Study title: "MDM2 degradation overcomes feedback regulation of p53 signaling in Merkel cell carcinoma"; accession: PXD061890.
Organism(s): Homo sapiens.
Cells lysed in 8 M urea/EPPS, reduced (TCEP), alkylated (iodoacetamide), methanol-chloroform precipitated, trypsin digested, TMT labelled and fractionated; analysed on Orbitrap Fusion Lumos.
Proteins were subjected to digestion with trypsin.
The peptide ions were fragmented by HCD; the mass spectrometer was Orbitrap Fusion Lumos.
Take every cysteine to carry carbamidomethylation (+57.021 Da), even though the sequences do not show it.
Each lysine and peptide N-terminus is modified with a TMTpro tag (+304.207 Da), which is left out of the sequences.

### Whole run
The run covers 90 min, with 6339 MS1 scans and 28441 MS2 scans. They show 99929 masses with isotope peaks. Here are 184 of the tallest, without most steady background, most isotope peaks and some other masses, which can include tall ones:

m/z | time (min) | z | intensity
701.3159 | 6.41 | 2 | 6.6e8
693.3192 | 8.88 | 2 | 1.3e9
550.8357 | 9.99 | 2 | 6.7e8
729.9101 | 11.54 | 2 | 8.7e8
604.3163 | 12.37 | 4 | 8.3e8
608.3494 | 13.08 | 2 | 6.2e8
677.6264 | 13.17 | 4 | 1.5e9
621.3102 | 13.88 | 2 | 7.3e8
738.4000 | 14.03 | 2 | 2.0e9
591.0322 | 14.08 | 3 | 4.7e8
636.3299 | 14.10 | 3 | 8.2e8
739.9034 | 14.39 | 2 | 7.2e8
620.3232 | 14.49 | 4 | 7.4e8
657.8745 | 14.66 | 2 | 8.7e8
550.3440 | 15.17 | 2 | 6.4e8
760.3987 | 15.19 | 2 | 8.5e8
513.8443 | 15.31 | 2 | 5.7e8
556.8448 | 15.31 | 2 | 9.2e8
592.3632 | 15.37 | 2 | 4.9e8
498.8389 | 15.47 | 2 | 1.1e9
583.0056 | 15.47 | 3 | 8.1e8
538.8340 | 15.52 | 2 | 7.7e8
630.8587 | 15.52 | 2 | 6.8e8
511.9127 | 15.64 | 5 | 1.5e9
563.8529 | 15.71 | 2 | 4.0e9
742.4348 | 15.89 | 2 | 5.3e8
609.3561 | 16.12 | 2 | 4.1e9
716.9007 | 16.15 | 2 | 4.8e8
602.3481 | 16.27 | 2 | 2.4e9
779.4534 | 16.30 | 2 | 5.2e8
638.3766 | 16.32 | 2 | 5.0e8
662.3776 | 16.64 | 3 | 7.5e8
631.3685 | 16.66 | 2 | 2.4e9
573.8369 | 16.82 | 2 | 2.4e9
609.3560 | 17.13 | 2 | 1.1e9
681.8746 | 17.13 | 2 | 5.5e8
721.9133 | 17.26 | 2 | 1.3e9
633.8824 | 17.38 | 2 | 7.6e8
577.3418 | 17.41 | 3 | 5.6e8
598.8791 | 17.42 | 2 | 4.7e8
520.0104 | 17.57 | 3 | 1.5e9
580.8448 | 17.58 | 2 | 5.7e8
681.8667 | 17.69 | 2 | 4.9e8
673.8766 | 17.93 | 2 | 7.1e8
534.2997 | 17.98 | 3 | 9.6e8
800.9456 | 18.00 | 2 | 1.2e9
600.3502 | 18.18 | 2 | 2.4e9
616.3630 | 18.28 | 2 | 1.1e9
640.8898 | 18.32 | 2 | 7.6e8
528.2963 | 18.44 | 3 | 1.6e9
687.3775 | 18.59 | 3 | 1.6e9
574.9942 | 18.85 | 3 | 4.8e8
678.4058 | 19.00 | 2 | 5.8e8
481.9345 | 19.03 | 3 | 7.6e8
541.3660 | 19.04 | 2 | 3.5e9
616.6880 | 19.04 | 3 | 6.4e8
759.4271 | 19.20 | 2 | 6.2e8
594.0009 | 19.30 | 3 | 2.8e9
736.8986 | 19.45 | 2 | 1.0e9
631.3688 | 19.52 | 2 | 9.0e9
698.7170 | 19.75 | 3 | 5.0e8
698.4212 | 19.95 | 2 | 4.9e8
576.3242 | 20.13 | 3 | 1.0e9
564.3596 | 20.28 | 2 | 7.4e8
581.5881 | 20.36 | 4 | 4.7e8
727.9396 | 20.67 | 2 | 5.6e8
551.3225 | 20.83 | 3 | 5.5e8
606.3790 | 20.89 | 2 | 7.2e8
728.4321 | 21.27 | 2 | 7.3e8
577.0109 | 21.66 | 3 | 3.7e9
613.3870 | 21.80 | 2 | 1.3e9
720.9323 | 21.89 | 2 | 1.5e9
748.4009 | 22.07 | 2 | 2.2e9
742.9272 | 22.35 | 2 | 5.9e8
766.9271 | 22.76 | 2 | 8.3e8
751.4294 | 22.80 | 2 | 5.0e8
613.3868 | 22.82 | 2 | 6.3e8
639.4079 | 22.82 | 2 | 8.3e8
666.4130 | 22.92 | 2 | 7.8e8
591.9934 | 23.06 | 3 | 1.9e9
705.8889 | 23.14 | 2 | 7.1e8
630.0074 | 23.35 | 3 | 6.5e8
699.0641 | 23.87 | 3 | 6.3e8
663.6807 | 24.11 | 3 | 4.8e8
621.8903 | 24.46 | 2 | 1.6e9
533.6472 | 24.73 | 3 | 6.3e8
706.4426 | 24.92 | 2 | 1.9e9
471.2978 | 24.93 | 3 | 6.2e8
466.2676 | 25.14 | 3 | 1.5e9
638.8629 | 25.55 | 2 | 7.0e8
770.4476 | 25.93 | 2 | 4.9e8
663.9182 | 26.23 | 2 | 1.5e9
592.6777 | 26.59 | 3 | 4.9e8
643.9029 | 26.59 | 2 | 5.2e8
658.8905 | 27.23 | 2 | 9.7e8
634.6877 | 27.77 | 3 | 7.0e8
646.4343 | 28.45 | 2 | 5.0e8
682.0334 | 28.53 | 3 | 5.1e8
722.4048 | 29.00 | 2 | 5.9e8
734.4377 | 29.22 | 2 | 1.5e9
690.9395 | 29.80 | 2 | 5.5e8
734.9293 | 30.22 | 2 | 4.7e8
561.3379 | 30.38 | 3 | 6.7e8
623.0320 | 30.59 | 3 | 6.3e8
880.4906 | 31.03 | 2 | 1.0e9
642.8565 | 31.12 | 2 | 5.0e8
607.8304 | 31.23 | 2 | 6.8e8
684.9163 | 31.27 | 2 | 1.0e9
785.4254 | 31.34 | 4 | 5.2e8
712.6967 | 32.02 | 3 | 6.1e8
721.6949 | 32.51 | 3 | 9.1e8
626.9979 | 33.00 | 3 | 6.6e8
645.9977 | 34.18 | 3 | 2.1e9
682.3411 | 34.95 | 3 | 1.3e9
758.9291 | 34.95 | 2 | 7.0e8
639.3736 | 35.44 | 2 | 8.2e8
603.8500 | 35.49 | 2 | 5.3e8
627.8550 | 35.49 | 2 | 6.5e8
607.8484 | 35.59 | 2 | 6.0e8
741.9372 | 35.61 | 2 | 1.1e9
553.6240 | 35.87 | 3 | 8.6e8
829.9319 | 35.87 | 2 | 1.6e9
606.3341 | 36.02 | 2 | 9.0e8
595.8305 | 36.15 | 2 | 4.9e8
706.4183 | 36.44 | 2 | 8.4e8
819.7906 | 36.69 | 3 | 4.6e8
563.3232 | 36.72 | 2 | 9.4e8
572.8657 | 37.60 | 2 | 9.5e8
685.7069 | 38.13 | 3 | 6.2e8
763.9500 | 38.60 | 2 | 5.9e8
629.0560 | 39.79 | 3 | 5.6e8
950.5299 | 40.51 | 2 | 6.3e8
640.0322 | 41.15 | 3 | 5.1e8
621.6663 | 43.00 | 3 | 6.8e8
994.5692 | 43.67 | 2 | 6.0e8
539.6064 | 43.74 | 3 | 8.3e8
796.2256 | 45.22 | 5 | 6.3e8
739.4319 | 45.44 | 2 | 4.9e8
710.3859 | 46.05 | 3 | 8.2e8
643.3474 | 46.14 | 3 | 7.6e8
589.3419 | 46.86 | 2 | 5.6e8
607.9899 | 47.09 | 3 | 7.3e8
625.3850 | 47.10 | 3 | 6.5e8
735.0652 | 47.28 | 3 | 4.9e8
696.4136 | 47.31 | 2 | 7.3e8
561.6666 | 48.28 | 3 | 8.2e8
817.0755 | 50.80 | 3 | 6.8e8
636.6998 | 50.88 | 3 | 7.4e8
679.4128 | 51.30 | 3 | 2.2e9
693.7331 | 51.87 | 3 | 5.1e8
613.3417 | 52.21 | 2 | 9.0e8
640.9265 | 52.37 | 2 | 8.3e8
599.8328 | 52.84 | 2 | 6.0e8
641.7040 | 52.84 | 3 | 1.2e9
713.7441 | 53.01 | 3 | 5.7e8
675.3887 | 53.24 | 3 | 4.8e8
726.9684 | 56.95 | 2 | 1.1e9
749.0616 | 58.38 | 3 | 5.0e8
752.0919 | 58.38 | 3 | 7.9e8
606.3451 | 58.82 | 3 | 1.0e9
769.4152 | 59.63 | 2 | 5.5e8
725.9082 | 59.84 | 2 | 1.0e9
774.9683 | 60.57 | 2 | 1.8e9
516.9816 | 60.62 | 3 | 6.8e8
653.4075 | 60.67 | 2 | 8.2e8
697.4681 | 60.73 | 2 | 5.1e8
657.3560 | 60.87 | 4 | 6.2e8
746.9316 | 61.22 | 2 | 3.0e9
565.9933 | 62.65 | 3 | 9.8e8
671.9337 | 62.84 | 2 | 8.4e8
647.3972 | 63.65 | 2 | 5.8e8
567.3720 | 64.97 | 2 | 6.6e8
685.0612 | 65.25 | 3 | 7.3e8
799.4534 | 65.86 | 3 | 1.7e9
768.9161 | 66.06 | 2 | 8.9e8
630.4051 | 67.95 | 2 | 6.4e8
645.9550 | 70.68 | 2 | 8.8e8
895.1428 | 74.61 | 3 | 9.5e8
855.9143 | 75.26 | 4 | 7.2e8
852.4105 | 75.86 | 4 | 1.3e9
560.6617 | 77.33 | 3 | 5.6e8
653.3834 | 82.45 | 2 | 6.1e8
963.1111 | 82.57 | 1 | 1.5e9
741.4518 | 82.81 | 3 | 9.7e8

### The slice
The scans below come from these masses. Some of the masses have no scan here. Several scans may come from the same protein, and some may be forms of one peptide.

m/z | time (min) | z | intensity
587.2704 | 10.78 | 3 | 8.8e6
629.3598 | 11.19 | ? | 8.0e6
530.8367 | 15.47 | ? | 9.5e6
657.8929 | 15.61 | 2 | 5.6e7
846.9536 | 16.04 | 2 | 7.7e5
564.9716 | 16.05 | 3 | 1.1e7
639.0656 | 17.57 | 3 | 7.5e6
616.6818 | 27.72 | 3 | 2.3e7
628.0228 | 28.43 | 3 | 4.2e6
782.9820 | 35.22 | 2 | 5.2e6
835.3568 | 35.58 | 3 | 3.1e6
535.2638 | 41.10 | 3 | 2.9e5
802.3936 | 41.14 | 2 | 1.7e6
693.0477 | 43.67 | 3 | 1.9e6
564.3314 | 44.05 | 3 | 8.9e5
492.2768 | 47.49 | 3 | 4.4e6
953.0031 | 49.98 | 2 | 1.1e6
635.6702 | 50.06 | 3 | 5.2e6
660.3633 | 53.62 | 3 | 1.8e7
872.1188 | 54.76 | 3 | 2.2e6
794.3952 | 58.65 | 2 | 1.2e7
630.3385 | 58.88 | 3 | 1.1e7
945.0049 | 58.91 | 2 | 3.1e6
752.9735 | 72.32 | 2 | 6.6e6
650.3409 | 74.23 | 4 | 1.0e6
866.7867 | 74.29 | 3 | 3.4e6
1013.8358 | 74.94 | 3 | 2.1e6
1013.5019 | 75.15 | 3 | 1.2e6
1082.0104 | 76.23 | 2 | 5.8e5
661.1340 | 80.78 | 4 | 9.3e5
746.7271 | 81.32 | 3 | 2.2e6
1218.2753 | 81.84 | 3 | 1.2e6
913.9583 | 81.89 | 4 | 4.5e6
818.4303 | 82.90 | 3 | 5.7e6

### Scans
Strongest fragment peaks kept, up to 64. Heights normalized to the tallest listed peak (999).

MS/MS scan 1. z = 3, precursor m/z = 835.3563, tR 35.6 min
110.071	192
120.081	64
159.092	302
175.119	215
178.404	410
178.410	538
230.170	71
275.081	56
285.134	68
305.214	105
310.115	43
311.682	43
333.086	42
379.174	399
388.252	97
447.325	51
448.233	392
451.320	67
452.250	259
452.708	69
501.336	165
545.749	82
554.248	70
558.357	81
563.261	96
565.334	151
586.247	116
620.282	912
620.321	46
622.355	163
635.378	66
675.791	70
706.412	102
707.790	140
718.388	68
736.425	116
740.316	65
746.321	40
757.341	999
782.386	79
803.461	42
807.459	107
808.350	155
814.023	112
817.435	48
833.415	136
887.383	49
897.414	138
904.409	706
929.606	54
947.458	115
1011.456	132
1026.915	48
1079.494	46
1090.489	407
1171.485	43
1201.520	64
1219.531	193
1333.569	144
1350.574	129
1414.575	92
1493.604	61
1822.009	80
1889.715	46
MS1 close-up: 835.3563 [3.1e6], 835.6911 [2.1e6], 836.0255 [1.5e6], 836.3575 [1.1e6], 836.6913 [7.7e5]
Fragment assignments:
- Imm-H, 110.071
- Imm-F, 120.081
- Imm-W, 159.092
- y1, 175.119
- NC internal, 275.081
- FH internal, 285.134
- whole tag, 305.214
- HGD internal, 310.115
- GCD internal, 333.086
- y6^2, 379.174
- y3, 448.233
- b1, 452.250
- y7^2, 452.708
- b2-CH4SO, 501.336
- y8^2, 545.749
- b3-CH4SO, 558.357
- y4, 563.261
- b2, 565.334
- y5, 620.282
- b3, 622.355
- b4-CH4SO, 718.388
- y6-NH3, 740.316
- y6, 757.341
- b4, 782.386
- parent-CH4SO^3, 814.023
- b5-CH4SO, 833.415
- y7-NH3, 887.383
- b5, 897.414
- y7, 904.409
- b6-CH4SO, 947.458
- b6, 1011.456
- y16^2, 1026.915
- y8, 1090.489
- b7, 1171.485
- y9-H2O, 1201.520
- y9, 1219.531
- y10, 1333.569
- b9-CH4SO, 1350.574
- b9, 1414.575
- y11, 1493.604
Candidate: M[Oxidation]IGCDNCNEWFHGDCIR
Reliability: high, 99%
Other contenders: -

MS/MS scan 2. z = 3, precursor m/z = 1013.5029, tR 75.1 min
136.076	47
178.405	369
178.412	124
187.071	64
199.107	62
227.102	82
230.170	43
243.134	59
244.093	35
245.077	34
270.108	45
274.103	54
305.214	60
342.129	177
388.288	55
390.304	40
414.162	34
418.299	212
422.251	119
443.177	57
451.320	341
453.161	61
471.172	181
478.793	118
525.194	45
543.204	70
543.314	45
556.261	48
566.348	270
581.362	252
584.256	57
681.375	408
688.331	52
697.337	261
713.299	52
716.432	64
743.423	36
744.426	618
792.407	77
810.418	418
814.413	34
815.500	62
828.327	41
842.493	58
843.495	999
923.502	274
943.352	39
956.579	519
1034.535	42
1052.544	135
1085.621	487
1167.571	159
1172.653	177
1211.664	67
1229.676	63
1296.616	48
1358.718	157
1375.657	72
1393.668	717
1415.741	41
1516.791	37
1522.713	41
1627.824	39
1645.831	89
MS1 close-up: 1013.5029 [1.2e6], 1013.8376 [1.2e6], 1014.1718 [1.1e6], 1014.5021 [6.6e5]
Fragment assignments:
- Imm-Y, 136.076
- GE internal, 187.071
- EP-CO internal, 199.107
- EP internal, 227.102
- LE internal, 243.134
- GEG internal, 244.093
- ED internal, 245.077
- ESG internal, 274.103
- whole tag, 305.214
- PED internal, 342.129
- a1, 390.304
- b1, 418.299
- y1, 451.320
- EPED internal, 471.172
- y2, 566.348
- b2, 581.362
- PEDEL internal, 584.256
- y3, 681.375
- y9-H2O^2, 688.331
- y9^2, 697.337
- PEDELE internal, 713.299
- a3, 716.432
- b3, 744.426
- y4-H2O, 792.407
- y4, 810.418
- a4, 815.500
- b4, 843.495
- y5, 923.502
- b5, 956.579
- y6-H2O, 1034.535
- y6, 1052.544
- b6, 1085.621
- y7, 1167.571
- b7, 1172.653
- b8-H2O, 1211.664
- b8, 1229.676
- y8, 1296.616
- b9, 1358.718
- y9-H2O, 1375.657
- y9, 1393.668
- b10, 1415.741
- b11, 1516.791
- y10, 1522.713
- b12-H2O, 1627.824
- b12, 1645.831
Candidate: LYYVLESGEGTEPEDELEDDK
Reliability: high, 99%
Other contenders: -

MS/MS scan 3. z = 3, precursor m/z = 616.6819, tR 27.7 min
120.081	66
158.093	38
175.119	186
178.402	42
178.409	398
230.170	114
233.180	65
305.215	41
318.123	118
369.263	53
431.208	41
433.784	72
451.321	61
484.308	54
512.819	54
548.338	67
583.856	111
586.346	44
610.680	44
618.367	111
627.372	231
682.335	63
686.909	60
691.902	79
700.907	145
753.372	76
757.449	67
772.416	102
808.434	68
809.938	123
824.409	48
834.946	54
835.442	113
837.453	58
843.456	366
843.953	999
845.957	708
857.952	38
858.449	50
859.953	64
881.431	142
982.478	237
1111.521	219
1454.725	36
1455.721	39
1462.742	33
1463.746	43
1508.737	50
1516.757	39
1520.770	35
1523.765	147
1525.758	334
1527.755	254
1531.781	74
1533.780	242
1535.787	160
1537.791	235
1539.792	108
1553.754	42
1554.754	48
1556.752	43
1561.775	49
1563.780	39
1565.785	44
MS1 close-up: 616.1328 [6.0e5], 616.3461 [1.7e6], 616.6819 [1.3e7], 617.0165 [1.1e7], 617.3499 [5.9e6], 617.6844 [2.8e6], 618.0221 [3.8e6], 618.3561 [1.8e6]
Fragment assignments:
- Imm-F, 120.081
- y1-NH3, 158.093
- y1, 175.119
- whole tag, 305.215
- y2-NH3, 318.123
- b1^2, 369.263
- y3-NH3, 431.208
- b2^2, 433.784
- b3^2, 484.308
- b4^2, 512.819
- b5^2, 548.338
- b6^2, 583.856
- parent-H2O^3, 610.680
- b7-H2O^2, 618.367
- b7^2, 627.372
- y5, 682.335
- b8-H2O^2, 691.902
- b8^2, 700.907
- y6, 753.372
- b9^2, 757.449
- y7, 824.409
- y8, 881.431
- y9, 982.478
- y10, 1111.521
Candidate: KETGAASFLCR
Reliability: high, 99%
Other contenders: -

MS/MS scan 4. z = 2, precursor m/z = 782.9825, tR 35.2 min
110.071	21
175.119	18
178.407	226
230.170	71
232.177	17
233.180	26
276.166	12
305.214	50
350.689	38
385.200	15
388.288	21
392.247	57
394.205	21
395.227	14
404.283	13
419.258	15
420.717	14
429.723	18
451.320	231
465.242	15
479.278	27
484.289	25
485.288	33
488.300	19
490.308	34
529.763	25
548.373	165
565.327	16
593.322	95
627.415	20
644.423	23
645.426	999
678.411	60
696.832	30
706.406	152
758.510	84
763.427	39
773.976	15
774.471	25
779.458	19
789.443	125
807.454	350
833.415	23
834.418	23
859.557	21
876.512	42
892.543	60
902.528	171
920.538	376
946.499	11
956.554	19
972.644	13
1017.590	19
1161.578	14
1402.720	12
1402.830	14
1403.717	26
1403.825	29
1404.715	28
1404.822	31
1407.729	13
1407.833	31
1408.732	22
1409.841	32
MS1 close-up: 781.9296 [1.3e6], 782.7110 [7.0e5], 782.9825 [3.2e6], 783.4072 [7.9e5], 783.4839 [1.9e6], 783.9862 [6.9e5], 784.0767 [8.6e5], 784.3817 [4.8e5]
Fragment assignments:
- whole tag, 305.214
- b1, 392.247
- y1, 451.320
- b2, 479.278
- y2, 548.373
- a3, 565.327
- b3, 593.322
- y3-H2O, 627.415
- y3, 645.426
- a4, 678.411
- b4, 706.406
- y4, 758.510
- parent-H2O^2, 773.976
- parent-NH3^2, 774.471
- a5, 779.458
- b5-H2O, 789.443
- b5, 807.454
- y5, 859.557
- a6, 892.543
- b6-H2O, 902.528
- b6, 920.538
- y6, 972.644
- b7, 1017.590
Candidate: SSNLTLPPK
Reliability: high, 99%
Other contenders: -

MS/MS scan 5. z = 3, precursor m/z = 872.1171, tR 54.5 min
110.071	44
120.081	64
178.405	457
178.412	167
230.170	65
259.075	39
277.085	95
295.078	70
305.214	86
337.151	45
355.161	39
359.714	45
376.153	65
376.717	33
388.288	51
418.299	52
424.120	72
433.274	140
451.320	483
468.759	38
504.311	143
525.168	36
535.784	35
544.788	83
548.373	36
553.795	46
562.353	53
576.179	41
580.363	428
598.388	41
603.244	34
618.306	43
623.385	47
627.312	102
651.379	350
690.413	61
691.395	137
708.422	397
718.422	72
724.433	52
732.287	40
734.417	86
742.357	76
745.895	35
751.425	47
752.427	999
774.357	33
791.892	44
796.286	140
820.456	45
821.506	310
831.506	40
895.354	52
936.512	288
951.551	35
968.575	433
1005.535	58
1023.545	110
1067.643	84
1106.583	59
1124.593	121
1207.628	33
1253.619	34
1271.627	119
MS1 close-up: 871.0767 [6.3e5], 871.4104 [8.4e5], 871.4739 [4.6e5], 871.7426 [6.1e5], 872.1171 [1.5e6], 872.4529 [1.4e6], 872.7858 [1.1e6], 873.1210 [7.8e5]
Fragment assignments:
- Imm-F, 120.081
- M[Oxidation]E-H2O internal, 259.075
- M[Oxidation]E internal, 277.085
- M[Oxidation]M[Oxidation] internal, 295.078
- whole tag, 305.214
- M[Oxidation]EV internal, 376.153
- M[Oxidation]M[Oxidation]E internal, 424.120
- b1, 433.274
- y1, 451.320
- b2, 504.311
- TM[Oxidation]M[Oxidation]E internal, 525.168
- y2-H2O, 562.353
- y2, 580.363
- a3, 623.385
- b3, 651.379
- y3-H2O, 690.413
- y3-NH3, 691.395
- y3, 708.422
- a4, 724.433
- b4-H2O, 734.417
- b4, 752.427
- y4, 821.506
- b6, 936.512
- y5-NH3, 951.551
- y5, 968.575
- b7-H2O, 1005.535
- b7, 1023.545
- y6, 1067.643
- b8-H2O, 1106.583
- b8, 1124.593
- b9-CH4SO, 1207.628
- b9-H2O, 1253.619
- b9, 1271.627
Candidate: QAFTPSSTM[Oxidation]M[Oxidation]EVFLQEK
Reliability: high, 99%
Other contenders: -

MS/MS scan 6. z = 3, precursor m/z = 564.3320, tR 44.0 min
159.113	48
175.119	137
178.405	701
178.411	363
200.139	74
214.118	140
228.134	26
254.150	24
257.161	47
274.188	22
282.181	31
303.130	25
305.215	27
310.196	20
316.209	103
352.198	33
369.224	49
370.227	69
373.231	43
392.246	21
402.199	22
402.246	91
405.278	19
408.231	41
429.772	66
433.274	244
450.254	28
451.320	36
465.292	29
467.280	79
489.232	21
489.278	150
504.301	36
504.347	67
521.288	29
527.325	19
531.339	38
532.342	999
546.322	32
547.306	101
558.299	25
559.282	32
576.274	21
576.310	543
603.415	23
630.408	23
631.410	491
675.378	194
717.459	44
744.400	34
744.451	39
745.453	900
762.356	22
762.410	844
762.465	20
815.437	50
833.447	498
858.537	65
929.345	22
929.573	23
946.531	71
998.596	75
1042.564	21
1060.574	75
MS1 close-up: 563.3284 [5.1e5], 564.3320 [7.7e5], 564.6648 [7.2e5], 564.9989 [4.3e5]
Fragment assignments:
- y1, 175.119
- NL-CO internal, 200.139
- VN internal, 214.118
- NL internal, 228.134
- y2-NH3, 257.161
- y2, 274.188
- SSGA internal, 303.130
- whole tag, 305.215
- y4, 402.246
- a2, 405.278
- b2, 433.274
- y5, 489.278
- a3, 504.347
- b3, 532.342
- y6-H2O, 558.299
- y6-NH3, 559.282
- y6, 576.310
- a4, 603.415
- b4, 631.410
- y7, 675.378
- a5, 717.459
- y8-H2O, 744.400
- b5, 745.453
- y8, 762.410
- y9-H2O, 815.437
- y9, 833.447
- b6, 858.537
- b7, 929.573
- y10, 946.531
- b8-H2O, 998.596
- y11-H2O, 1042.564
- y11, 1060.574
Candidate: GAVVNLASVSSGAVR
Reliability: high, 99%
Other contenders: -

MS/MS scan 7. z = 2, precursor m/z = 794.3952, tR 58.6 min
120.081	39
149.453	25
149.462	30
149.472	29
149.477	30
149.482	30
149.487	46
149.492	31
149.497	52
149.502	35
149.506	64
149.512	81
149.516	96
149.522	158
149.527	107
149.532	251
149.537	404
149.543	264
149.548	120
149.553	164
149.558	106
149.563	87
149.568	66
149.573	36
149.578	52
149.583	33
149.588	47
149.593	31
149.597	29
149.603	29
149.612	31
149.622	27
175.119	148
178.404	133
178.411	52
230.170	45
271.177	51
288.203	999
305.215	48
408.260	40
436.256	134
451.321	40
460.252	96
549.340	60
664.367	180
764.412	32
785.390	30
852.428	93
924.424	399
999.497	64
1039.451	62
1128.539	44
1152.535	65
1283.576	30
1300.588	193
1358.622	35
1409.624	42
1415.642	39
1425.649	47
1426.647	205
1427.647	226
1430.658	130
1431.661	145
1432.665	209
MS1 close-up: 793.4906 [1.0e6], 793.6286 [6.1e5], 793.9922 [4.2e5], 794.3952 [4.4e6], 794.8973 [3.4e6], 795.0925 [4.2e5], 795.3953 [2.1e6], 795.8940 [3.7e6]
Fragment assignments:
- Imm-F, 120.081
- y1, 175.119
- y2-NH3, 271.177
- y2, 288.203
- whole tag, 305.215
- a1, 408.260
- b1, 436.256
- y4, 460.252
- b2, 549.340
- b3, 664.367
- parent-H2O^2, 785.390
- b5, 852.428
- y8, 924.424
- b6, 999.497
- y9, 1039.451
- b7, 1128.539
- y10, 1152.535
- b9, 1300.588
Candidate: MIDMGFEGDIR
Reliability: high, 99%
Other contenders: -

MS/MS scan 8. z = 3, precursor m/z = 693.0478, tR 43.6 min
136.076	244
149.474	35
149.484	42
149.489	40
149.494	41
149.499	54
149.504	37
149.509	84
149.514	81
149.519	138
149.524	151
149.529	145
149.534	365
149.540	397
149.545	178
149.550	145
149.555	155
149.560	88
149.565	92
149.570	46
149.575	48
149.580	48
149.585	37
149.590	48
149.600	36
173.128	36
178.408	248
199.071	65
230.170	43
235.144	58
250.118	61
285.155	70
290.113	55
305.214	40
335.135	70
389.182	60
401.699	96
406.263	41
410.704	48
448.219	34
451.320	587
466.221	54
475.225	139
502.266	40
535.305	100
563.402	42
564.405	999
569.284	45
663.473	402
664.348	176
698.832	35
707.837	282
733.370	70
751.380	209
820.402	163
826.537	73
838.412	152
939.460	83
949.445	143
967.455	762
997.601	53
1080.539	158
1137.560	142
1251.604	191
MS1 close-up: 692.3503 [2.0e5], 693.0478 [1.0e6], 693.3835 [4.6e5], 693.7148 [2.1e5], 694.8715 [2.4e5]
Fragment assignments:
- Imm-Y, 136.076
- LGN internal, 285.155
- whole tag, 305.214
- GNY internal, 335.135
- b1, 406.263
- LGNY internal, 448.219
- y1, 451.320
- b2, 535.305
- y2, 564.405
- y3, 663.473
- b3, 664.348
- b4-H2O, 733.370
- b4, 751.380
- b5-H2O, 820.402
- y4, 826.537
- b5, 838.412
- a6, 939.460
- b6-H2O, 949.445
- b6, 967.455
- y6, 997.601
- b7, 1080.539
- b8, 1137.560
- b9, 1251.604
Candidate: TEESSELGNYVIK
Reliability: high, 99%
Other contenders: -

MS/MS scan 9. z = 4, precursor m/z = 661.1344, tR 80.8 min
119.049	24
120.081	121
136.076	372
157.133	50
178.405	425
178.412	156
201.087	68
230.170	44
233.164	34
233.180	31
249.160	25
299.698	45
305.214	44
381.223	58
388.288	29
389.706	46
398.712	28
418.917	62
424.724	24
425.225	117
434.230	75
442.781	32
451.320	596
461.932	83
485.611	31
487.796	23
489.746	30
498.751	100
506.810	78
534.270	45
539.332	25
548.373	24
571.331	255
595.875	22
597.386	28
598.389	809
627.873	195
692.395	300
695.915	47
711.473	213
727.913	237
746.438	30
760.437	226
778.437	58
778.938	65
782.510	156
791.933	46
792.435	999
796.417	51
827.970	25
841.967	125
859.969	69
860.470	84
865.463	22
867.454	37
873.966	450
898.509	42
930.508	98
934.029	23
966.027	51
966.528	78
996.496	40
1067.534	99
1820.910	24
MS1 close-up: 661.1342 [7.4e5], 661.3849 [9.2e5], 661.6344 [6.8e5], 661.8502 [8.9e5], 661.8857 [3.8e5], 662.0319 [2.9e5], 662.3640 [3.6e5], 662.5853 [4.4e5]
Fragment assignments:
- Imm-F, 120.081
- Imm-Y, 136.076
- EA internal, 201.087
- y2^2, 299.698
- whole tag, 305.214
- b2^2, 442.781
- y1, 451.320
- b3^2, 506.810
- b4^2, 571.331
- y2, 598.389
- b5^2, 627.873
- b6^2, 692.395
- y3, 711.473
- b7^2, 727.913
- y4, 782.510
- b8^2, 792.435
- b9^2, 873.966
- b10^2, 930.508
- b11^2, 966.027
- b11^2+i, 966.528
Candidate: M[Oxidation]KQELEAEYLAIFK
Reliability: high, 99%
Other contenders: -

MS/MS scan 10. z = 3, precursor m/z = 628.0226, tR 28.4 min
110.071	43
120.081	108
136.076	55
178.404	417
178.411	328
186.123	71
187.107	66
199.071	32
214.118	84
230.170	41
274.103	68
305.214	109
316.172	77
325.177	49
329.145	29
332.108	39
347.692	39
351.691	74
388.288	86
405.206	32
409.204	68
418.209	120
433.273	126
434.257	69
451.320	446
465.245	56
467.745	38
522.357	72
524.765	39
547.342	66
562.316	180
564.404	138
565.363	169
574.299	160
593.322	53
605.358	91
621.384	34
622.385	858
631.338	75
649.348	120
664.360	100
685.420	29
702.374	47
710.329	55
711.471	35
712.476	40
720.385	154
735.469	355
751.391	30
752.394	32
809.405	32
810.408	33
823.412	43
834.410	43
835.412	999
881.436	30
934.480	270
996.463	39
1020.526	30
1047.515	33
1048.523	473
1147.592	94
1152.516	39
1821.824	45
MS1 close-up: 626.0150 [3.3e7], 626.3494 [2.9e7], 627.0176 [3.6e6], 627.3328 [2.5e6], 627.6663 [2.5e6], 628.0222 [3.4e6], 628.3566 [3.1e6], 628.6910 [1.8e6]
Fragment assignments:
- VN-CO internal, 186.123
- VN internal, 214.118
- SAD internal, 274.103
- whole tag, 305.214
- DVN internal, 329.145
- b1, 433.273
- y1, 451.320
- b2, 562.316
- y2, 565.363
- y3-NH3, 605.358
- y3, 622.385
- b3-H2O, 631.338
- b3, 649.348
- b4-H2O, 702.374
- b4, 720.385
- y4, 735.469
- b5, 835.412
- b6, 934.480
- a7, 1020.526
- b7, 1048.523
- b8, 1147.592
Candidate: QESADVNVIGNK
Reliability: high, 99%
Other contenders: -

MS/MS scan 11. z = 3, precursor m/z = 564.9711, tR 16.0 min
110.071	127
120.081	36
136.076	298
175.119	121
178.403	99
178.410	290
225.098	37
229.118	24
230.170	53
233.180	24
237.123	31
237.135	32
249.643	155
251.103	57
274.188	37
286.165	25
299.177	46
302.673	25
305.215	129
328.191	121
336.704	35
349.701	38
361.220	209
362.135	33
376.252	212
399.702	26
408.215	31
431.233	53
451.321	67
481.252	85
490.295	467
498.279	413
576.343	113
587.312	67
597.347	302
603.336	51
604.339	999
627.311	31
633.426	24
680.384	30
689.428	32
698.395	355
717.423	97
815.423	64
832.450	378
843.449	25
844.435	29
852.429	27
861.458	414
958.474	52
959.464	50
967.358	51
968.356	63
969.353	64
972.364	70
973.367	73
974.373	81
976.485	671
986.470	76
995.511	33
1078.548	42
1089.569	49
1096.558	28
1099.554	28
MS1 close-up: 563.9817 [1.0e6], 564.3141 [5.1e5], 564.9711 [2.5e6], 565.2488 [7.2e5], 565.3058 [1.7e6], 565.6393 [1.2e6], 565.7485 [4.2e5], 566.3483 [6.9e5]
Fragment assignments:
- Imm-H, 110.071
- Imm-Y, 136.076
- y1, 175.119
- HS internal, 225.098
- ID internal, 229.118
- VH internal, 237.135
- y4^2, 249.643
- y2, 274.188
- y5^2, 299.177
- whole tag, 305.215
- y6^2, 349.701
- y3, 361.220
- b1, 376.252
- y7^2, 431.233
- y4-NH3, 481.252
- b2, 490.295
- y4, 498.279
- a3, 576.343
- b3-NH3, 587.312
- y5, 597.347
- b3, 604.339
- y6-H2O, 680.384
- a4, 689.428
- y6, 698.395
- b4, 717.423
- b5-NH3, 815.423
- b5, 832.450
- y7-H2O, 843.449
- y7-NH3, 844.435
- y7, 861.458
- y8-H2O, 958.474
- y8-NH3, 959.464
- y8, 976.485
- b6, 995.511
- b7-H2O, 1078.548
- y9, 1089.569
- b7, 1096.558
Candidate: ANNIDYTVHSVR
Reliability: high, 99%
Other contenders: -

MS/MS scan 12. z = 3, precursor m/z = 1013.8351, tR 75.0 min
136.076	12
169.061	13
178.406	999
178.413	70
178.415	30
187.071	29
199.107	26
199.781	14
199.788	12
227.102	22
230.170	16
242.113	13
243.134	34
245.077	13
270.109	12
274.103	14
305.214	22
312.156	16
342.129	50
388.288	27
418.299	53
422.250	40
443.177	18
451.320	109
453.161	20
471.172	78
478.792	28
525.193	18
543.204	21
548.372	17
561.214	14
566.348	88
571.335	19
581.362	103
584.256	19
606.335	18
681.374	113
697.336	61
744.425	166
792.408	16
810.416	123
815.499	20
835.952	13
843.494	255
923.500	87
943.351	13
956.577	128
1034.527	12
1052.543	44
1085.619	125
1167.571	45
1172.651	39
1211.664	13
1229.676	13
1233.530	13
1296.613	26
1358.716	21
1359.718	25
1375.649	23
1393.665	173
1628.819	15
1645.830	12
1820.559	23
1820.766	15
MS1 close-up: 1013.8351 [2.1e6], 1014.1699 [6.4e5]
Fragment assignments:
- Imm-Y, 136.076
- GE-H2O internal, 169.061
- GE internal, 187.071
- EP-CO internal, 199.107
- EP internal, 227.102
- LE internal, 243.134
- ED internal, 245.077
- ESG internal, 274.103
- whole tag, 305.214
- PED internal, 342.129
- b1, 418.299
- y1, 451.320
- EPED internal, 471.172
- y2, 566.348
- b2, 581.362
- PEDEL internal, 584.256
- y3, 681.374
- y9^2, 697.336
- b3, 744.425
- y4-H2O, 792.408
- y4, 810.416
- a4, 815.499
- b4, 843.494
- y5, 923.500
- b5, 956.577
- y6-H2O, 1034.527
- y6, 1052.543
- b6, 1085.619
- y7, 1167.571
- b7, 1172.651
- b8-H2O, 1211.664
- b8, 1229.676
- y8, 1296.613
- b9, 1358.716
- b9+i, 1359.718
- y9-H2O, 1375.649
- y9, 1393.665
- b12, 1645.830
Candidate: LYYVLESGEGTEPEDELEDDK selected as M+1
Reliability: high, 99%
Other contenders: -

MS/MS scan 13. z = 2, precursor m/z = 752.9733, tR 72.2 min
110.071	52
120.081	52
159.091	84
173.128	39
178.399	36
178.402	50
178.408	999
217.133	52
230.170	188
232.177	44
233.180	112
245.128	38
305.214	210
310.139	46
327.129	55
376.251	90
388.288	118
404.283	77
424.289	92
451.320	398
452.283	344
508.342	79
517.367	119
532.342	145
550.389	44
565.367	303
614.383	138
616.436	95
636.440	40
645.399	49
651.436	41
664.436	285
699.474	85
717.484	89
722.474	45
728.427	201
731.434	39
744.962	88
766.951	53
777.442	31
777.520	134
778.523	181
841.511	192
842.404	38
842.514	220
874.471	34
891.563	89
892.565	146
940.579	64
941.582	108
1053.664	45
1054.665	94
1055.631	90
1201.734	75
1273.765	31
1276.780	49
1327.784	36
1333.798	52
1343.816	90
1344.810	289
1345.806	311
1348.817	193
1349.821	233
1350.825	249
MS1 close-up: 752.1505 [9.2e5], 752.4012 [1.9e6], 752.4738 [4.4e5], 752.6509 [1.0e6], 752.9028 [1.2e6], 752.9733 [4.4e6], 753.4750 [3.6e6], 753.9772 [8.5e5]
Fragment assignments:
- Imm-F, 120.081
- whole tag, 305.214
- a1, 424.289
- y1, 451.320
- b1, 452.283
- b2, 565.367
- y2, 614.383
- a3, 636.440
- b3, 664.436
- y3, 728.427
- b4, 777.520
- y4, 841.511
- b5, 891.563
- y5, 940.579
- y6, 1053.664
Candidate: FLVLNYK
Reliability: high, 99%
Other contenders: -

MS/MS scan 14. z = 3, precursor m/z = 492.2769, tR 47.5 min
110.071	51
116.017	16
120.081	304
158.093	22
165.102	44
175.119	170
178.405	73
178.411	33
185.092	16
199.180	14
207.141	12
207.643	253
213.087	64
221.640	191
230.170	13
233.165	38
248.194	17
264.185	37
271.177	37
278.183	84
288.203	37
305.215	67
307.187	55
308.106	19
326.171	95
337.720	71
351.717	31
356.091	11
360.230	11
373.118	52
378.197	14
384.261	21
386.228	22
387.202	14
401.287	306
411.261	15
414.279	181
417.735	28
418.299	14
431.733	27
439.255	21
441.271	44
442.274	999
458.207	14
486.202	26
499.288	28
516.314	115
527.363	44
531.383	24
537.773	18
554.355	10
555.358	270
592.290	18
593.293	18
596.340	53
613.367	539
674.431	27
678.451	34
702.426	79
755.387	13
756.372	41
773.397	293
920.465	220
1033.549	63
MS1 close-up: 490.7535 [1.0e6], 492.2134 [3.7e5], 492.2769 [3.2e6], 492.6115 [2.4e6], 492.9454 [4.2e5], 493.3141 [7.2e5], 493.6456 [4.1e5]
Fragment assignments:
- Imm-H, 110.071
- Imm-F, 120.081
- y1-NH3, 158.093
- y1, 175.119
- PD-CO internal, 185.092
- PD internal, 213.087
- b1^2, 221.640
- y2-NH3, 271.177
- b2^2, 278.183
- y2, 288.203
- whole tag, 305.215
- y5^2, 307.187
- FC internal, 308.106
- PDL internal, 326.171
- b3^2, 351.717
- CPD internal, 373.118
- y6-H2O^2, 378.197
- y3-NH3, 384.261
- y6^2, 387.202
- y3, 401.287
- a1, 414.279
- b4^2, 431.733
- PDLL internal, 439.255
- b1, 442.274
- CPDL internal, 486.202
- y4-NH3, 499.288
- y4, 516.314
- a2, 527.363
- b6^2, 537.773
- b2, 555.358
- y5-NH3, 596.340
- y5, 613.367
- a3, 674.431
- b3, 702.426
- y6-H2O, 755.387
- y6-NH3, 756.372
- y6, 773.397
- y7, 920.465
- y8, 1033.549
Candidate: HLFCPDLLR
Reliability: high, 99%
Other contenders: -

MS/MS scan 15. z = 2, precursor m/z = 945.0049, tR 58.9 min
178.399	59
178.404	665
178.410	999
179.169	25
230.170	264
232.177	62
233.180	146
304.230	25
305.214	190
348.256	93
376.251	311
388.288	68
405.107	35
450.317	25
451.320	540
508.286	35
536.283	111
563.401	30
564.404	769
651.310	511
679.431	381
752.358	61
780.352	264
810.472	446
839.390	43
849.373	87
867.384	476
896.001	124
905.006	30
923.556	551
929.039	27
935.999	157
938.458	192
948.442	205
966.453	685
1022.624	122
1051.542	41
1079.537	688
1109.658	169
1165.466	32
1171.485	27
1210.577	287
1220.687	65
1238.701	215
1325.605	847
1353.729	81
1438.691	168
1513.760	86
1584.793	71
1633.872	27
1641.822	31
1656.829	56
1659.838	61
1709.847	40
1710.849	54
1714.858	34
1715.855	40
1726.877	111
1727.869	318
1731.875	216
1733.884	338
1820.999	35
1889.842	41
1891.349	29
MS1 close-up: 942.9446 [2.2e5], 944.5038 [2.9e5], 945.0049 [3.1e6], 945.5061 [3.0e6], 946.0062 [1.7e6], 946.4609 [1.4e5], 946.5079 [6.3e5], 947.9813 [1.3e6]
Fragment assignments:
- whole tag, 305.214
- a1, 348.256
- b1, 376.251
- CDE internal, 405.107
- y1, 451.320
- a2, 508.286
- b2, 536.283
- y2, 564.404
- b3, 651.310
- y3, 679.431
- a4, 752.358
- b4, 780.352
- y4, 810.472
- a5, 839.390
- b5-H2O, 849.373
- b5, 867.384
- y5, 923.556
- parent-H2O^2, 935.999
- a6, 938.458
- b6-H2O, 948.442
- b6, 966.453
- y6, 1022.624
- a7, 1051.542
- b7, 1079.537
- y7, 1109.658
- b8, 1210.577
- y8-H2O, 1220.687
- y8, 1238.701
- b9, 1325.605
- y9, 1353.729
- b10, 1438.691
- y10, 1513.760
Candidate: ACDESVLMDLK
Reliability: high, 99%
Other contenders: -

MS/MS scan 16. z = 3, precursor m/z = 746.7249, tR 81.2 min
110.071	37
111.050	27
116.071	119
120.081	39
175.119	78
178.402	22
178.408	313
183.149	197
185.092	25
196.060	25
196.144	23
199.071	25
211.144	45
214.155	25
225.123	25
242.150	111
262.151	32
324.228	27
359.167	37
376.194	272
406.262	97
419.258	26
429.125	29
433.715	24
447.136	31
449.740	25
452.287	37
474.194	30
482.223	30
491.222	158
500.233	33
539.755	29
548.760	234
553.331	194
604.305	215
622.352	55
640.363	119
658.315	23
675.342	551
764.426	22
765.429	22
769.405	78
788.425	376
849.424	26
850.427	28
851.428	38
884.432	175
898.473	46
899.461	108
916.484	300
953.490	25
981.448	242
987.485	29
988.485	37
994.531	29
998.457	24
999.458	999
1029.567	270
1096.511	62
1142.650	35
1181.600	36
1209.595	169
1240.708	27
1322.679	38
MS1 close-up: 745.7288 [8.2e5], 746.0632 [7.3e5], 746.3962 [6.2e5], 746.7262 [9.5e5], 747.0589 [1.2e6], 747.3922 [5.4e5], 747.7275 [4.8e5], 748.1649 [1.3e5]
Fragment assignments:
- Imm-F, 120.081
- y1, 175.119
- PI-CO internal, 183.149
- PI internal, 211.144
- LQ-CO internal, 214.155
- LQ internal, 242.150
- y2, 262.151
- PIL internal, 324.228
- y3-NH3, 359.167
- y3, 376.194
- b1, 406.262
- SEDD internal, 447.136
- y8-H2O^2, 449.740
- PILQ internal, 452.287
- y4-NH3, 474.194
- y4, 491.222
- b2, 553.331
- y5, 604.305
- b3-H2O, 622.352
- b3, 640.363
- y6-NH3, 658.315
- y6, 675.342
- b4, 769.405
- y7, 788.425
- b5, 884.432
- y8-H2O, 898.473
- y8-NH3, 899.461
- y8, 916.484
- b6-H2O, 981.448
- b6, 999.458
- y9, 1029.567
- b7, 1096.511
- y10, 1142.650
- a8, 1181.600
- b8, 1209.595
- b9, 1322.679
Candidate: TFSEDDPILQIAIDNSR
Reliability: high, 99%
Other contenders: -

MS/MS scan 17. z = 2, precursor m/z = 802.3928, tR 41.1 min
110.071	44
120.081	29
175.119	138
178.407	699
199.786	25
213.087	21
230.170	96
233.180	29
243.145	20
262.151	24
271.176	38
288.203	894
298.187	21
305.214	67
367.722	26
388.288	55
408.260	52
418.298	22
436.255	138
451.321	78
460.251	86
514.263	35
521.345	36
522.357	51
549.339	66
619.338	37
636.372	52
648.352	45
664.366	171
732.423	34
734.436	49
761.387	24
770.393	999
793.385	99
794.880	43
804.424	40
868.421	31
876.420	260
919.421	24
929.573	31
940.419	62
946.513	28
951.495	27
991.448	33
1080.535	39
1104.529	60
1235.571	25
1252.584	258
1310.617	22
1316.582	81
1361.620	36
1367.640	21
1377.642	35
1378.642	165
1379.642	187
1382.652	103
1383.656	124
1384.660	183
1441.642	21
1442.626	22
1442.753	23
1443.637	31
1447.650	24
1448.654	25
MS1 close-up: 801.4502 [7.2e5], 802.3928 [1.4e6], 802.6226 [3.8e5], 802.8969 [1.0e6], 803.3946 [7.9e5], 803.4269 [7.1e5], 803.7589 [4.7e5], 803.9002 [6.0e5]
Compared with scan 7, this peptide measures about 16.00 Da heavier. The peaks in common include scan 7's b1, b2, b3, y1, y2 and y4. Shifted by that mass: that scan's b5 to 868.421, b9 to 1316.582, y8 to 940.419.
Fragment assignments:
- Imm-F, 120.081
- y1, 175.119
- y2-NH3, 271.176
- y2, 288.203
- whole tag, 305.214
- a1, 408.260
- b1, 436.255
- y4, 460.251
- a2, 521.345
- b2, 549.339
- a3, 636.372
- b3, 664.366
- parent-CH4SO^2, 770.393
- y7, 793.385
- b5-CH4SO, 804.424
- b5, 868.421
- y8-CH4SO, 876.420
- y8, 940.419
- b6-CH4SO, 951.495
- y9-CH4SO, 991.448
- b7-CH4SO, 1080.535
- y10-CH4SO, 1104.529
- b9-CH4SO, 1252.584
- b9, 1316.582
Candidate: MIDM[Oxidation]GFEGDIR
Reliability: high, 99%
Other contenders: -

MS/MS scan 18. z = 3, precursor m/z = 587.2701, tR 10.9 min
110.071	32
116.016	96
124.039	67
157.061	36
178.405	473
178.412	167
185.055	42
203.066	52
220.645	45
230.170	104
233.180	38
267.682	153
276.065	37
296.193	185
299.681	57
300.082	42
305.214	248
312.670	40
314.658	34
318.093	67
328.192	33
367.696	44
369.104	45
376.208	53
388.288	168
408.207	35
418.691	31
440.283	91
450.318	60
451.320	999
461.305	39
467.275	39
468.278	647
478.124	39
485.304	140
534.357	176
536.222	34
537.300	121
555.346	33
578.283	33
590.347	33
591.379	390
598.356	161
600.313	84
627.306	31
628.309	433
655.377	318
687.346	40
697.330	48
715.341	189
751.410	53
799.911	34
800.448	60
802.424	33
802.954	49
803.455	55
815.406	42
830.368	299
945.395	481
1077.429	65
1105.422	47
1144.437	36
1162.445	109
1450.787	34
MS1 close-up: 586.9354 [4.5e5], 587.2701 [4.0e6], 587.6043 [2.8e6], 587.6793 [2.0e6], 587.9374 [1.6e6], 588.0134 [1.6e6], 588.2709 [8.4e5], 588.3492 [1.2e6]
Fragment assignments:
- SD-H2O internal, 185.055
- SD internal, 203.066
- y2-CH4SO^2, 267.682
- DC internal, 276.065
- y3-CH4SO^2, 296.193
- y2^2, 299.681
- SDD-H2O internal, 300.082
- whole tag, 305.214
- SDD internal, 318.093
- y3^2, 328.192
- y4-CH4SO^2, 376.208
- y4^2, 408.207
- a1, 440.283
- y1, 451.320
- b1, 468.278
- CSDD internal, 478.124
- y2-CH4SO, 534.357
- y3-CH4SO, 591.379
- y2, 598.356
- a2, 600.313
- b2, 628.309
- y3, 655.377
- a3, 687.346
- b3-H2O, 697.330
- b3, 715.341
- y4-CH4SO, 751.410
- y4, 815.406
- b4, 830.368
- b5, 945.395
- a6, 1077.429
- b6, 1105.422
- b7-H2O, 1144.437
- b7, 1162.445
Candidate: YCSDDCGM[Oxidation]K
Reliability: high, 99%
Other contenders: -

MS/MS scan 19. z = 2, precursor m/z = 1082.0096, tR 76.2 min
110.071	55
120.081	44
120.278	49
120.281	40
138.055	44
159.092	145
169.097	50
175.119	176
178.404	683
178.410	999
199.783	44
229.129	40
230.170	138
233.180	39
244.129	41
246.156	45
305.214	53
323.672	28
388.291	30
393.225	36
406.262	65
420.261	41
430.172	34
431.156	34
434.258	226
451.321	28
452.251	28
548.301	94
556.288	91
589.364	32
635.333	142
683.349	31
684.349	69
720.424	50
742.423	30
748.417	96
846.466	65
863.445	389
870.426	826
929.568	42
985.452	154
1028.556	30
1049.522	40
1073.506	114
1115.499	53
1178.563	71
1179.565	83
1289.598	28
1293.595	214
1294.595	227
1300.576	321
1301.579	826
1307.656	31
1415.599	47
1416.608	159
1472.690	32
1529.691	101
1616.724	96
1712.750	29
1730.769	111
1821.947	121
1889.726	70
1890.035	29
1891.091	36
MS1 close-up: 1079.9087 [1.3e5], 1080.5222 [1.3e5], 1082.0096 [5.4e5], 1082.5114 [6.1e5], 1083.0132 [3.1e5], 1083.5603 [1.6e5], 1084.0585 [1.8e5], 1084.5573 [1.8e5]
Fragment assignments:
- Imm-F, 120.081
- Imm-W, 159.092
- y1, 175.119
- y2-NH3, 229.129
- y2, 246.156
- whole tag, 305.214
- y3, 393.225
- a1, 406.262
- DWQ internal, 430.172
- DWE internal, 431.156
- b1, 434.258
- b2, 548.301
- y4, 556.288
- b3, 635.333
- y5, 684.349
- a4, 720.424
- b4, 748.417
- b5, 863.445
- y6, 870.426
- y7, 985.452
- b6, 1049.522
- parent-NH3^2, 1073.506
- b7, 1178.563
- b7+i, 1179.565
- b8, 1293.595
- b8+i, 1294.595
- y9, 1300.576
- y10, 1415.599
- y13-NH3, 1712.750
Candidate: ENSLDWEDWQYFAR
Reliability: high, 99%
Other contenders: -

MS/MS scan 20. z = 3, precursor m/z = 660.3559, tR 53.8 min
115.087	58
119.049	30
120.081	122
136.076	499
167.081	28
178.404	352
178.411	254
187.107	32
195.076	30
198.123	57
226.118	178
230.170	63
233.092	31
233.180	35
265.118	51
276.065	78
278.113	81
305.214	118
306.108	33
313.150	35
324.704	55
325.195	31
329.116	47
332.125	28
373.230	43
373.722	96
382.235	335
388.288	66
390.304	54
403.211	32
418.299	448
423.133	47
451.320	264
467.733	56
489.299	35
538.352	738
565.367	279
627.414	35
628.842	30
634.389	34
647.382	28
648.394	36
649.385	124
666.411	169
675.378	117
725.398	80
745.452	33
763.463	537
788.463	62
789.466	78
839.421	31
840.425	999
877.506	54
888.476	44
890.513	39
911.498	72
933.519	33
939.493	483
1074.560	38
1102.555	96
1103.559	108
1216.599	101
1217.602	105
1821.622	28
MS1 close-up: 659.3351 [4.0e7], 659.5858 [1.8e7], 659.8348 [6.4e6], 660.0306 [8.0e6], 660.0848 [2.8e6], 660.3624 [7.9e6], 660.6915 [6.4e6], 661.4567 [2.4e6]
Fragment assignments:
- Imm-F, 120.081
- Imm-Y, 136.076
- PQ-CO internal, 198.123
- PQ internal, 226.118
- CD internal, 276.065
- YN internal, 278.113
- whole tag, 305.214
- PQS internal, 313.150
- y3-H2O^2, 324.704
- y3-NH3^2, 325.195
- y4-H2O^2, 373.230
- y4-NH3^2, 373.722
- y4^2, 382.235
- a1, 390.304
- b1, 418.299
- FCD internal, 423.133
- y1, 451.320
- y2, 538.352
- b2, 565.367
- y3-H2O, 648.394
- y3-NH3, 649.385
- y3, 666.411
- b3, 725.398
- y4-H2O, 745.452
- y4, 763.463
- b4, 840.425
- y5, 877.506
- a5, 911.498
- b5, 939.493
- a6, 1074.560
- b6, 1102.555
- b6+i, 1103.559
- b7, 1216.599
- b7+i, 1217.602
Candidate: LFCDVYNPQSK
Reliability: high, 99%
Other contenders: -

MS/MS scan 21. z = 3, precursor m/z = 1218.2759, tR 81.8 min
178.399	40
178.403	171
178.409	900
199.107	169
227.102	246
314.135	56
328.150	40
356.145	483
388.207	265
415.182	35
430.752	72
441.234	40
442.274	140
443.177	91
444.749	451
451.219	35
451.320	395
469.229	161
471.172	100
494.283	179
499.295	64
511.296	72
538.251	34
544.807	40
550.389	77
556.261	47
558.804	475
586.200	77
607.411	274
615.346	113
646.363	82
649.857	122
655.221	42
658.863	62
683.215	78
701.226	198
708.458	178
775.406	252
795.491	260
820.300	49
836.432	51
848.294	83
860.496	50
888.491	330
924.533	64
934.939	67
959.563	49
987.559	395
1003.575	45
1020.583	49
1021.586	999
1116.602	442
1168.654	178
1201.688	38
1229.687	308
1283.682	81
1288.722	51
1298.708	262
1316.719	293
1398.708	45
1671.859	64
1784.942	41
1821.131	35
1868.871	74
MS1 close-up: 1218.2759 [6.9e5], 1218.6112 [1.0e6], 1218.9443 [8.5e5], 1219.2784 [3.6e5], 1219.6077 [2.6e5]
Fragment assignments:
- PE-CO internal, 199.107
- PE internal, 227.102
- SPE internal, 314.135
- PEE internal, 356.145
- b4^2, 388.207
- PEST internal, 415.182
- b1, 442.274
- SPEE internal, 443.177
- b5^2, 444.749
- y1, 451.320
- PEEL internal, 469.229
- PEED internal, 471.172
- b6^2, 494.283
- b2, 499.295
- y7^2, 511.296
- y2, 550.389
- b7^2, 558.804
- PEEDD internal, 586.200
- y3, 607.411
- b8^2, 615.346
- b3, 646.363
- b9-H2O^2, 649.857
- b9^2, 658.863
- PEEDDD internal, 701.226
- y4, 708.458
- b4, 775.406
- y5, 795.491
- b12^2, 836.432
- a5, 860.496
- b5, 888.491
- y6, 924.533
- y14^2, 934.939
- a6, 959.563
- b6, 987.559
- y7-H2O, 1003.575
- y7, 1021.586
- b7, 1116.602
- y8, 1168.654
- a8, 1201.688
- b8, 1229.687
- y9, 1283.682
- a9, 1288.722
- b9-H2O, 1298.708
- b9, 1316.719
- y10, 1398.708
- b12, 1671.859
- b13, 1784.942
- y14, 1868.871
Candidate: HGFELVELSPEELPEEDDDFPESTGVK
Reliability: high, 99%
Other contenders: -

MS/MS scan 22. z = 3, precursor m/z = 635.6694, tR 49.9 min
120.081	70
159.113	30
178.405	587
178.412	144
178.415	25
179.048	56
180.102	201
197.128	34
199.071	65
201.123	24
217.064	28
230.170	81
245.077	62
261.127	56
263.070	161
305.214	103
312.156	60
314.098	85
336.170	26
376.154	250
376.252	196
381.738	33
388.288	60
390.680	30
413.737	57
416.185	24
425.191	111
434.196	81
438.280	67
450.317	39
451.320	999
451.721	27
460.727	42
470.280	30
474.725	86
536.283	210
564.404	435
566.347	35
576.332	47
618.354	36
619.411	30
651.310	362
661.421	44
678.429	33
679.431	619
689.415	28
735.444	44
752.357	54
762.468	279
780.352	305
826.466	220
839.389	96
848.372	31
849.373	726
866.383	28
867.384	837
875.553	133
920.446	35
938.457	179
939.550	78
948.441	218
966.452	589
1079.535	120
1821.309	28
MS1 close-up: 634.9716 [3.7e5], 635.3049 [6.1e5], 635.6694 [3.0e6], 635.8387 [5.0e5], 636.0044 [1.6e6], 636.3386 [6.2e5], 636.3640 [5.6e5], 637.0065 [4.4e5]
Relative to scan 15, the neutral mass is about 15.99 Da heavier. Shared peaks include scan 15's b3, b4, b5, b6, b7, y1, y2 and y3. Shifted by that mass: that scan's y4 to 826.466, y5 to 939.550.
Fragment assignments:
- DE internal, 245.077
- LM[Oxidation] internal, 261.127
- M[Oxidation]D internal, 263.070
- whole tag, 305.214
- LM[Oxidation]D internal, 376.154
- b1, 376.252
- y4-CH4SO^2, 381.738
- y4^2, 413.737
- y5-CH4SO^2, 438.280
- y1, 451.320
- y5^2, 470.280
- b2, 536.283
- y2, 564.404
- b3, 651.310
- y3-H2O, 661.421
- y3, 679.431
- a4, 752.357
- y4-CH4SO, 762.468
- b4, 780.352
- y4, 826.466
- a5, 839.389
- b5-H2O, 849.373
- b5, 867.384
- y5-CH4SO, 875.553
- a6, 938.457
- y5, 939.550
- b6-H2O, 948.441
- b6, 966.452
- b7, 1079.535
Candidate: ACDESVLM[Oxidation]DLK
Reliability: high, 99%
Other contenders: -

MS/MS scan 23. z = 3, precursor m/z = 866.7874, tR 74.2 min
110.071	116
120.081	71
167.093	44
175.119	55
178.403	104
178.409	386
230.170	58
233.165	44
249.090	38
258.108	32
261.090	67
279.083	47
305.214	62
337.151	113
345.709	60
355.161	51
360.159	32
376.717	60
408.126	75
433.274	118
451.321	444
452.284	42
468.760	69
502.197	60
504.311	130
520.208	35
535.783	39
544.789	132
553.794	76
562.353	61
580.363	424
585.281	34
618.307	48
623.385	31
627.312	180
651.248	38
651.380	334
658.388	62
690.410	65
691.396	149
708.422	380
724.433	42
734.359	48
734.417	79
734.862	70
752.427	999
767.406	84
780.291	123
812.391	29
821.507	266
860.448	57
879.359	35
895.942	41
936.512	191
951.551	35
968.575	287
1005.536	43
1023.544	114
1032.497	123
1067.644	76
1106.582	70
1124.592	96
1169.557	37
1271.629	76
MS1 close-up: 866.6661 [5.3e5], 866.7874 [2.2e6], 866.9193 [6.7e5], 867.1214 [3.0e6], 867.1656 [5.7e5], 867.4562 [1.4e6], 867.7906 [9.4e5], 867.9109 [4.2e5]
Against scan 5, this peptide measures about 15.99 Da lighter. The peaks in common include scan 5's b8, b9, y1, y2, y3, y4, y5 and y6.
Fragment assignments:
- Imm-F, 120.081
- TM[Oxidation] internal, 249.090
- QE internal, 258.108
- ME internal, 261.090
- M[Oxidation]M internal, 279.083
- whole tag, 305.214
- y3-H2O^2, 345.709
- MEV internal, 360.159
- M[Oxidation]ME internal, 408.126
- b1, 433.274
- y1, 451.321
- b2, 504.311
- PSSTM[Oxidation] internal, 520.208
- y2-H2O, 562.353
- y2, 580.363
- a3, 623.385
- PSSTM[Oxidation]M internal, 651.248
- b3, 651.380
- y3-H2O, 690.410
- y3-NH3, 691.396
- y3, 708.422
- a4, 724.433
- b4-H2O, 734.417
- b4, 752.427
- y4, 821.507
- b6, 936.512
- y5-NH3, 951.551
- y5, 968.575
- b7-H2O, 1005.536
- b7, 1023.544
- y6, 1067.644
- b8-H2O, 1106.582
- b8, 1124.592
- b9, 1271.629
Candidate: QAFTPSSTM[Oxidation]MEVFLQEK
Reliability: fairly high, 90%
Other contenders: QAFTPSSTMM[Oxidation]EVFLQEK [very low, 10%]

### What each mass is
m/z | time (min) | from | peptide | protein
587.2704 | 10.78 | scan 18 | YCSDDCGM[Oxidation]K | CXXC1
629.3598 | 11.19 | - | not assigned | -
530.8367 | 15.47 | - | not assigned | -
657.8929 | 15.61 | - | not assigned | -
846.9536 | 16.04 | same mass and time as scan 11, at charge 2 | ANNIDYTVHSVR | TPP2
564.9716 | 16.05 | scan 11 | ANNIDYTVHSVR | TPP2
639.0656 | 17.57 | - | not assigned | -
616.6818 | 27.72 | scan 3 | KETGAASFLCR | TPP2
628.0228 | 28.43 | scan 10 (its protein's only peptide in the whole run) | QESADVNVIGNK | KAT6B (rests on one peptide)
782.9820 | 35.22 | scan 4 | SSNLTLPPK | TPP2
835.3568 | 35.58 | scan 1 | M[Oxidation]IGCDNCNEWFHGDCIR | CXXC1
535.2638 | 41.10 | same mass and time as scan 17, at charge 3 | MIDM[Oxidation]GFEGDIR | DDX41
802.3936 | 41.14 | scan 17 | MIDM[Oxidation]GFEGDIR | DDX41
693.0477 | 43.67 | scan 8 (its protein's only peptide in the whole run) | TEESSELGNYVIK | YEATS2 (rests on one peptide)
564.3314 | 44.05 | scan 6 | GAVVNLASVSSGAVR | USH2A
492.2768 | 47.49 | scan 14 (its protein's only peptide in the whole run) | HLFCPDLLR | DECR2 (rests on one peptide)
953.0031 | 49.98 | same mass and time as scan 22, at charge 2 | ACDESVLM[Oxidation]DLK | DDX41
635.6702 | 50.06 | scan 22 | ACDESVLM[Oxidation]DLK | DDX41
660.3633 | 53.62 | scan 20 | LFCDVYNPQSK | CXXC1
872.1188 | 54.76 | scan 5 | QAFTPSSTM[Oxidation]M[Oxidation]EVFLQEK | UBAP2L
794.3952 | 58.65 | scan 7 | MIDMGFEGDIR | DDX41
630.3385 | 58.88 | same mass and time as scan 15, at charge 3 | ACDESVLMDLK | DDX41
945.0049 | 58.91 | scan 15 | ACDESVLMDLK | DDX41
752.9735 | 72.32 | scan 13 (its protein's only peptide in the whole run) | FLVLNYK | PTGR2 (rests on one peptide)
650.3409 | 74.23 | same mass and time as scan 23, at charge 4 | QAFTPSSTM[Oxidation]MEVFLQEK (site uncertain) | UBAP2L
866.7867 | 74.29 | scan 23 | QAFTPSSTM[Oxidation]MEVFLQEK (site uncertain) | UBAP2L
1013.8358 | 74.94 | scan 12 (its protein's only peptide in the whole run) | LYYVLESGEGTEPEDELEDDK selected as M+1 | DCAF15 (rests on one peptide)
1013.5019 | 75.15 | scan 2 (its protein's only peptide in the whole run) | LYYVLESGEGTEPEDELEDDK | DCAF15 (rests on one peptide)
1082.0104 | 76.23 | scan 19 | ENSLDWEDWQYFAR | USH2A
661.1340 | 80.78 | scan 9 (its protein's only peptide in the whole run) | M[Oxidation]KQELEAEYLAIFK | SNX6 (or a close relative) (rests on one peptide)
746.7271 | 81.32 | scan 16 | TFSEDDPILQIAIDNSR | NUP155
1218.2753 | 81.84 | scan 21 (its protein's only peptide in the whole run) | HGFELVELSPEELPEEDDDFPESTGVK | AAGAB (rests on one peptide)
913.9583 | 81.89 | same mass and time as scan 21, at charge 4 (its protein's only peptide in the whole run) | HGFELVELSPEELPEEDDDFPESTGVK | AAGAB (rests on one peptide)
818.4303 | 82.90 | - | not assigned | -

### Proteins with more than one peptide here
- Scans 1, 18 and 20: 3 peptides of CXXC-type zinc finger protein 1 (CXXC1, Q9P0U4). These scans cover residues 40-56, 390-398 and 529-539 of its 656 residues.
- Scans 3, 4 and 11: 3 peptides of Tripeptidyl-peptidase 2 (TPP2, P29144). These scans cover residues 19-29, 468-479 and 936-944 of its 1249 residues.
- Scans 6 and 19: 2 peptides of Usherin (USH2A, O75445). These scans cover residues 404-417 and 1871-1885 of its 5202 residues.
- Scans 7, 15, 17 and 22: 2 peptides of Probable ATP-dependent RNA helicase DDX41 (DDX41, Q9UJV9). These scans cover residues 349-359 and 539-549 of its 622 residues.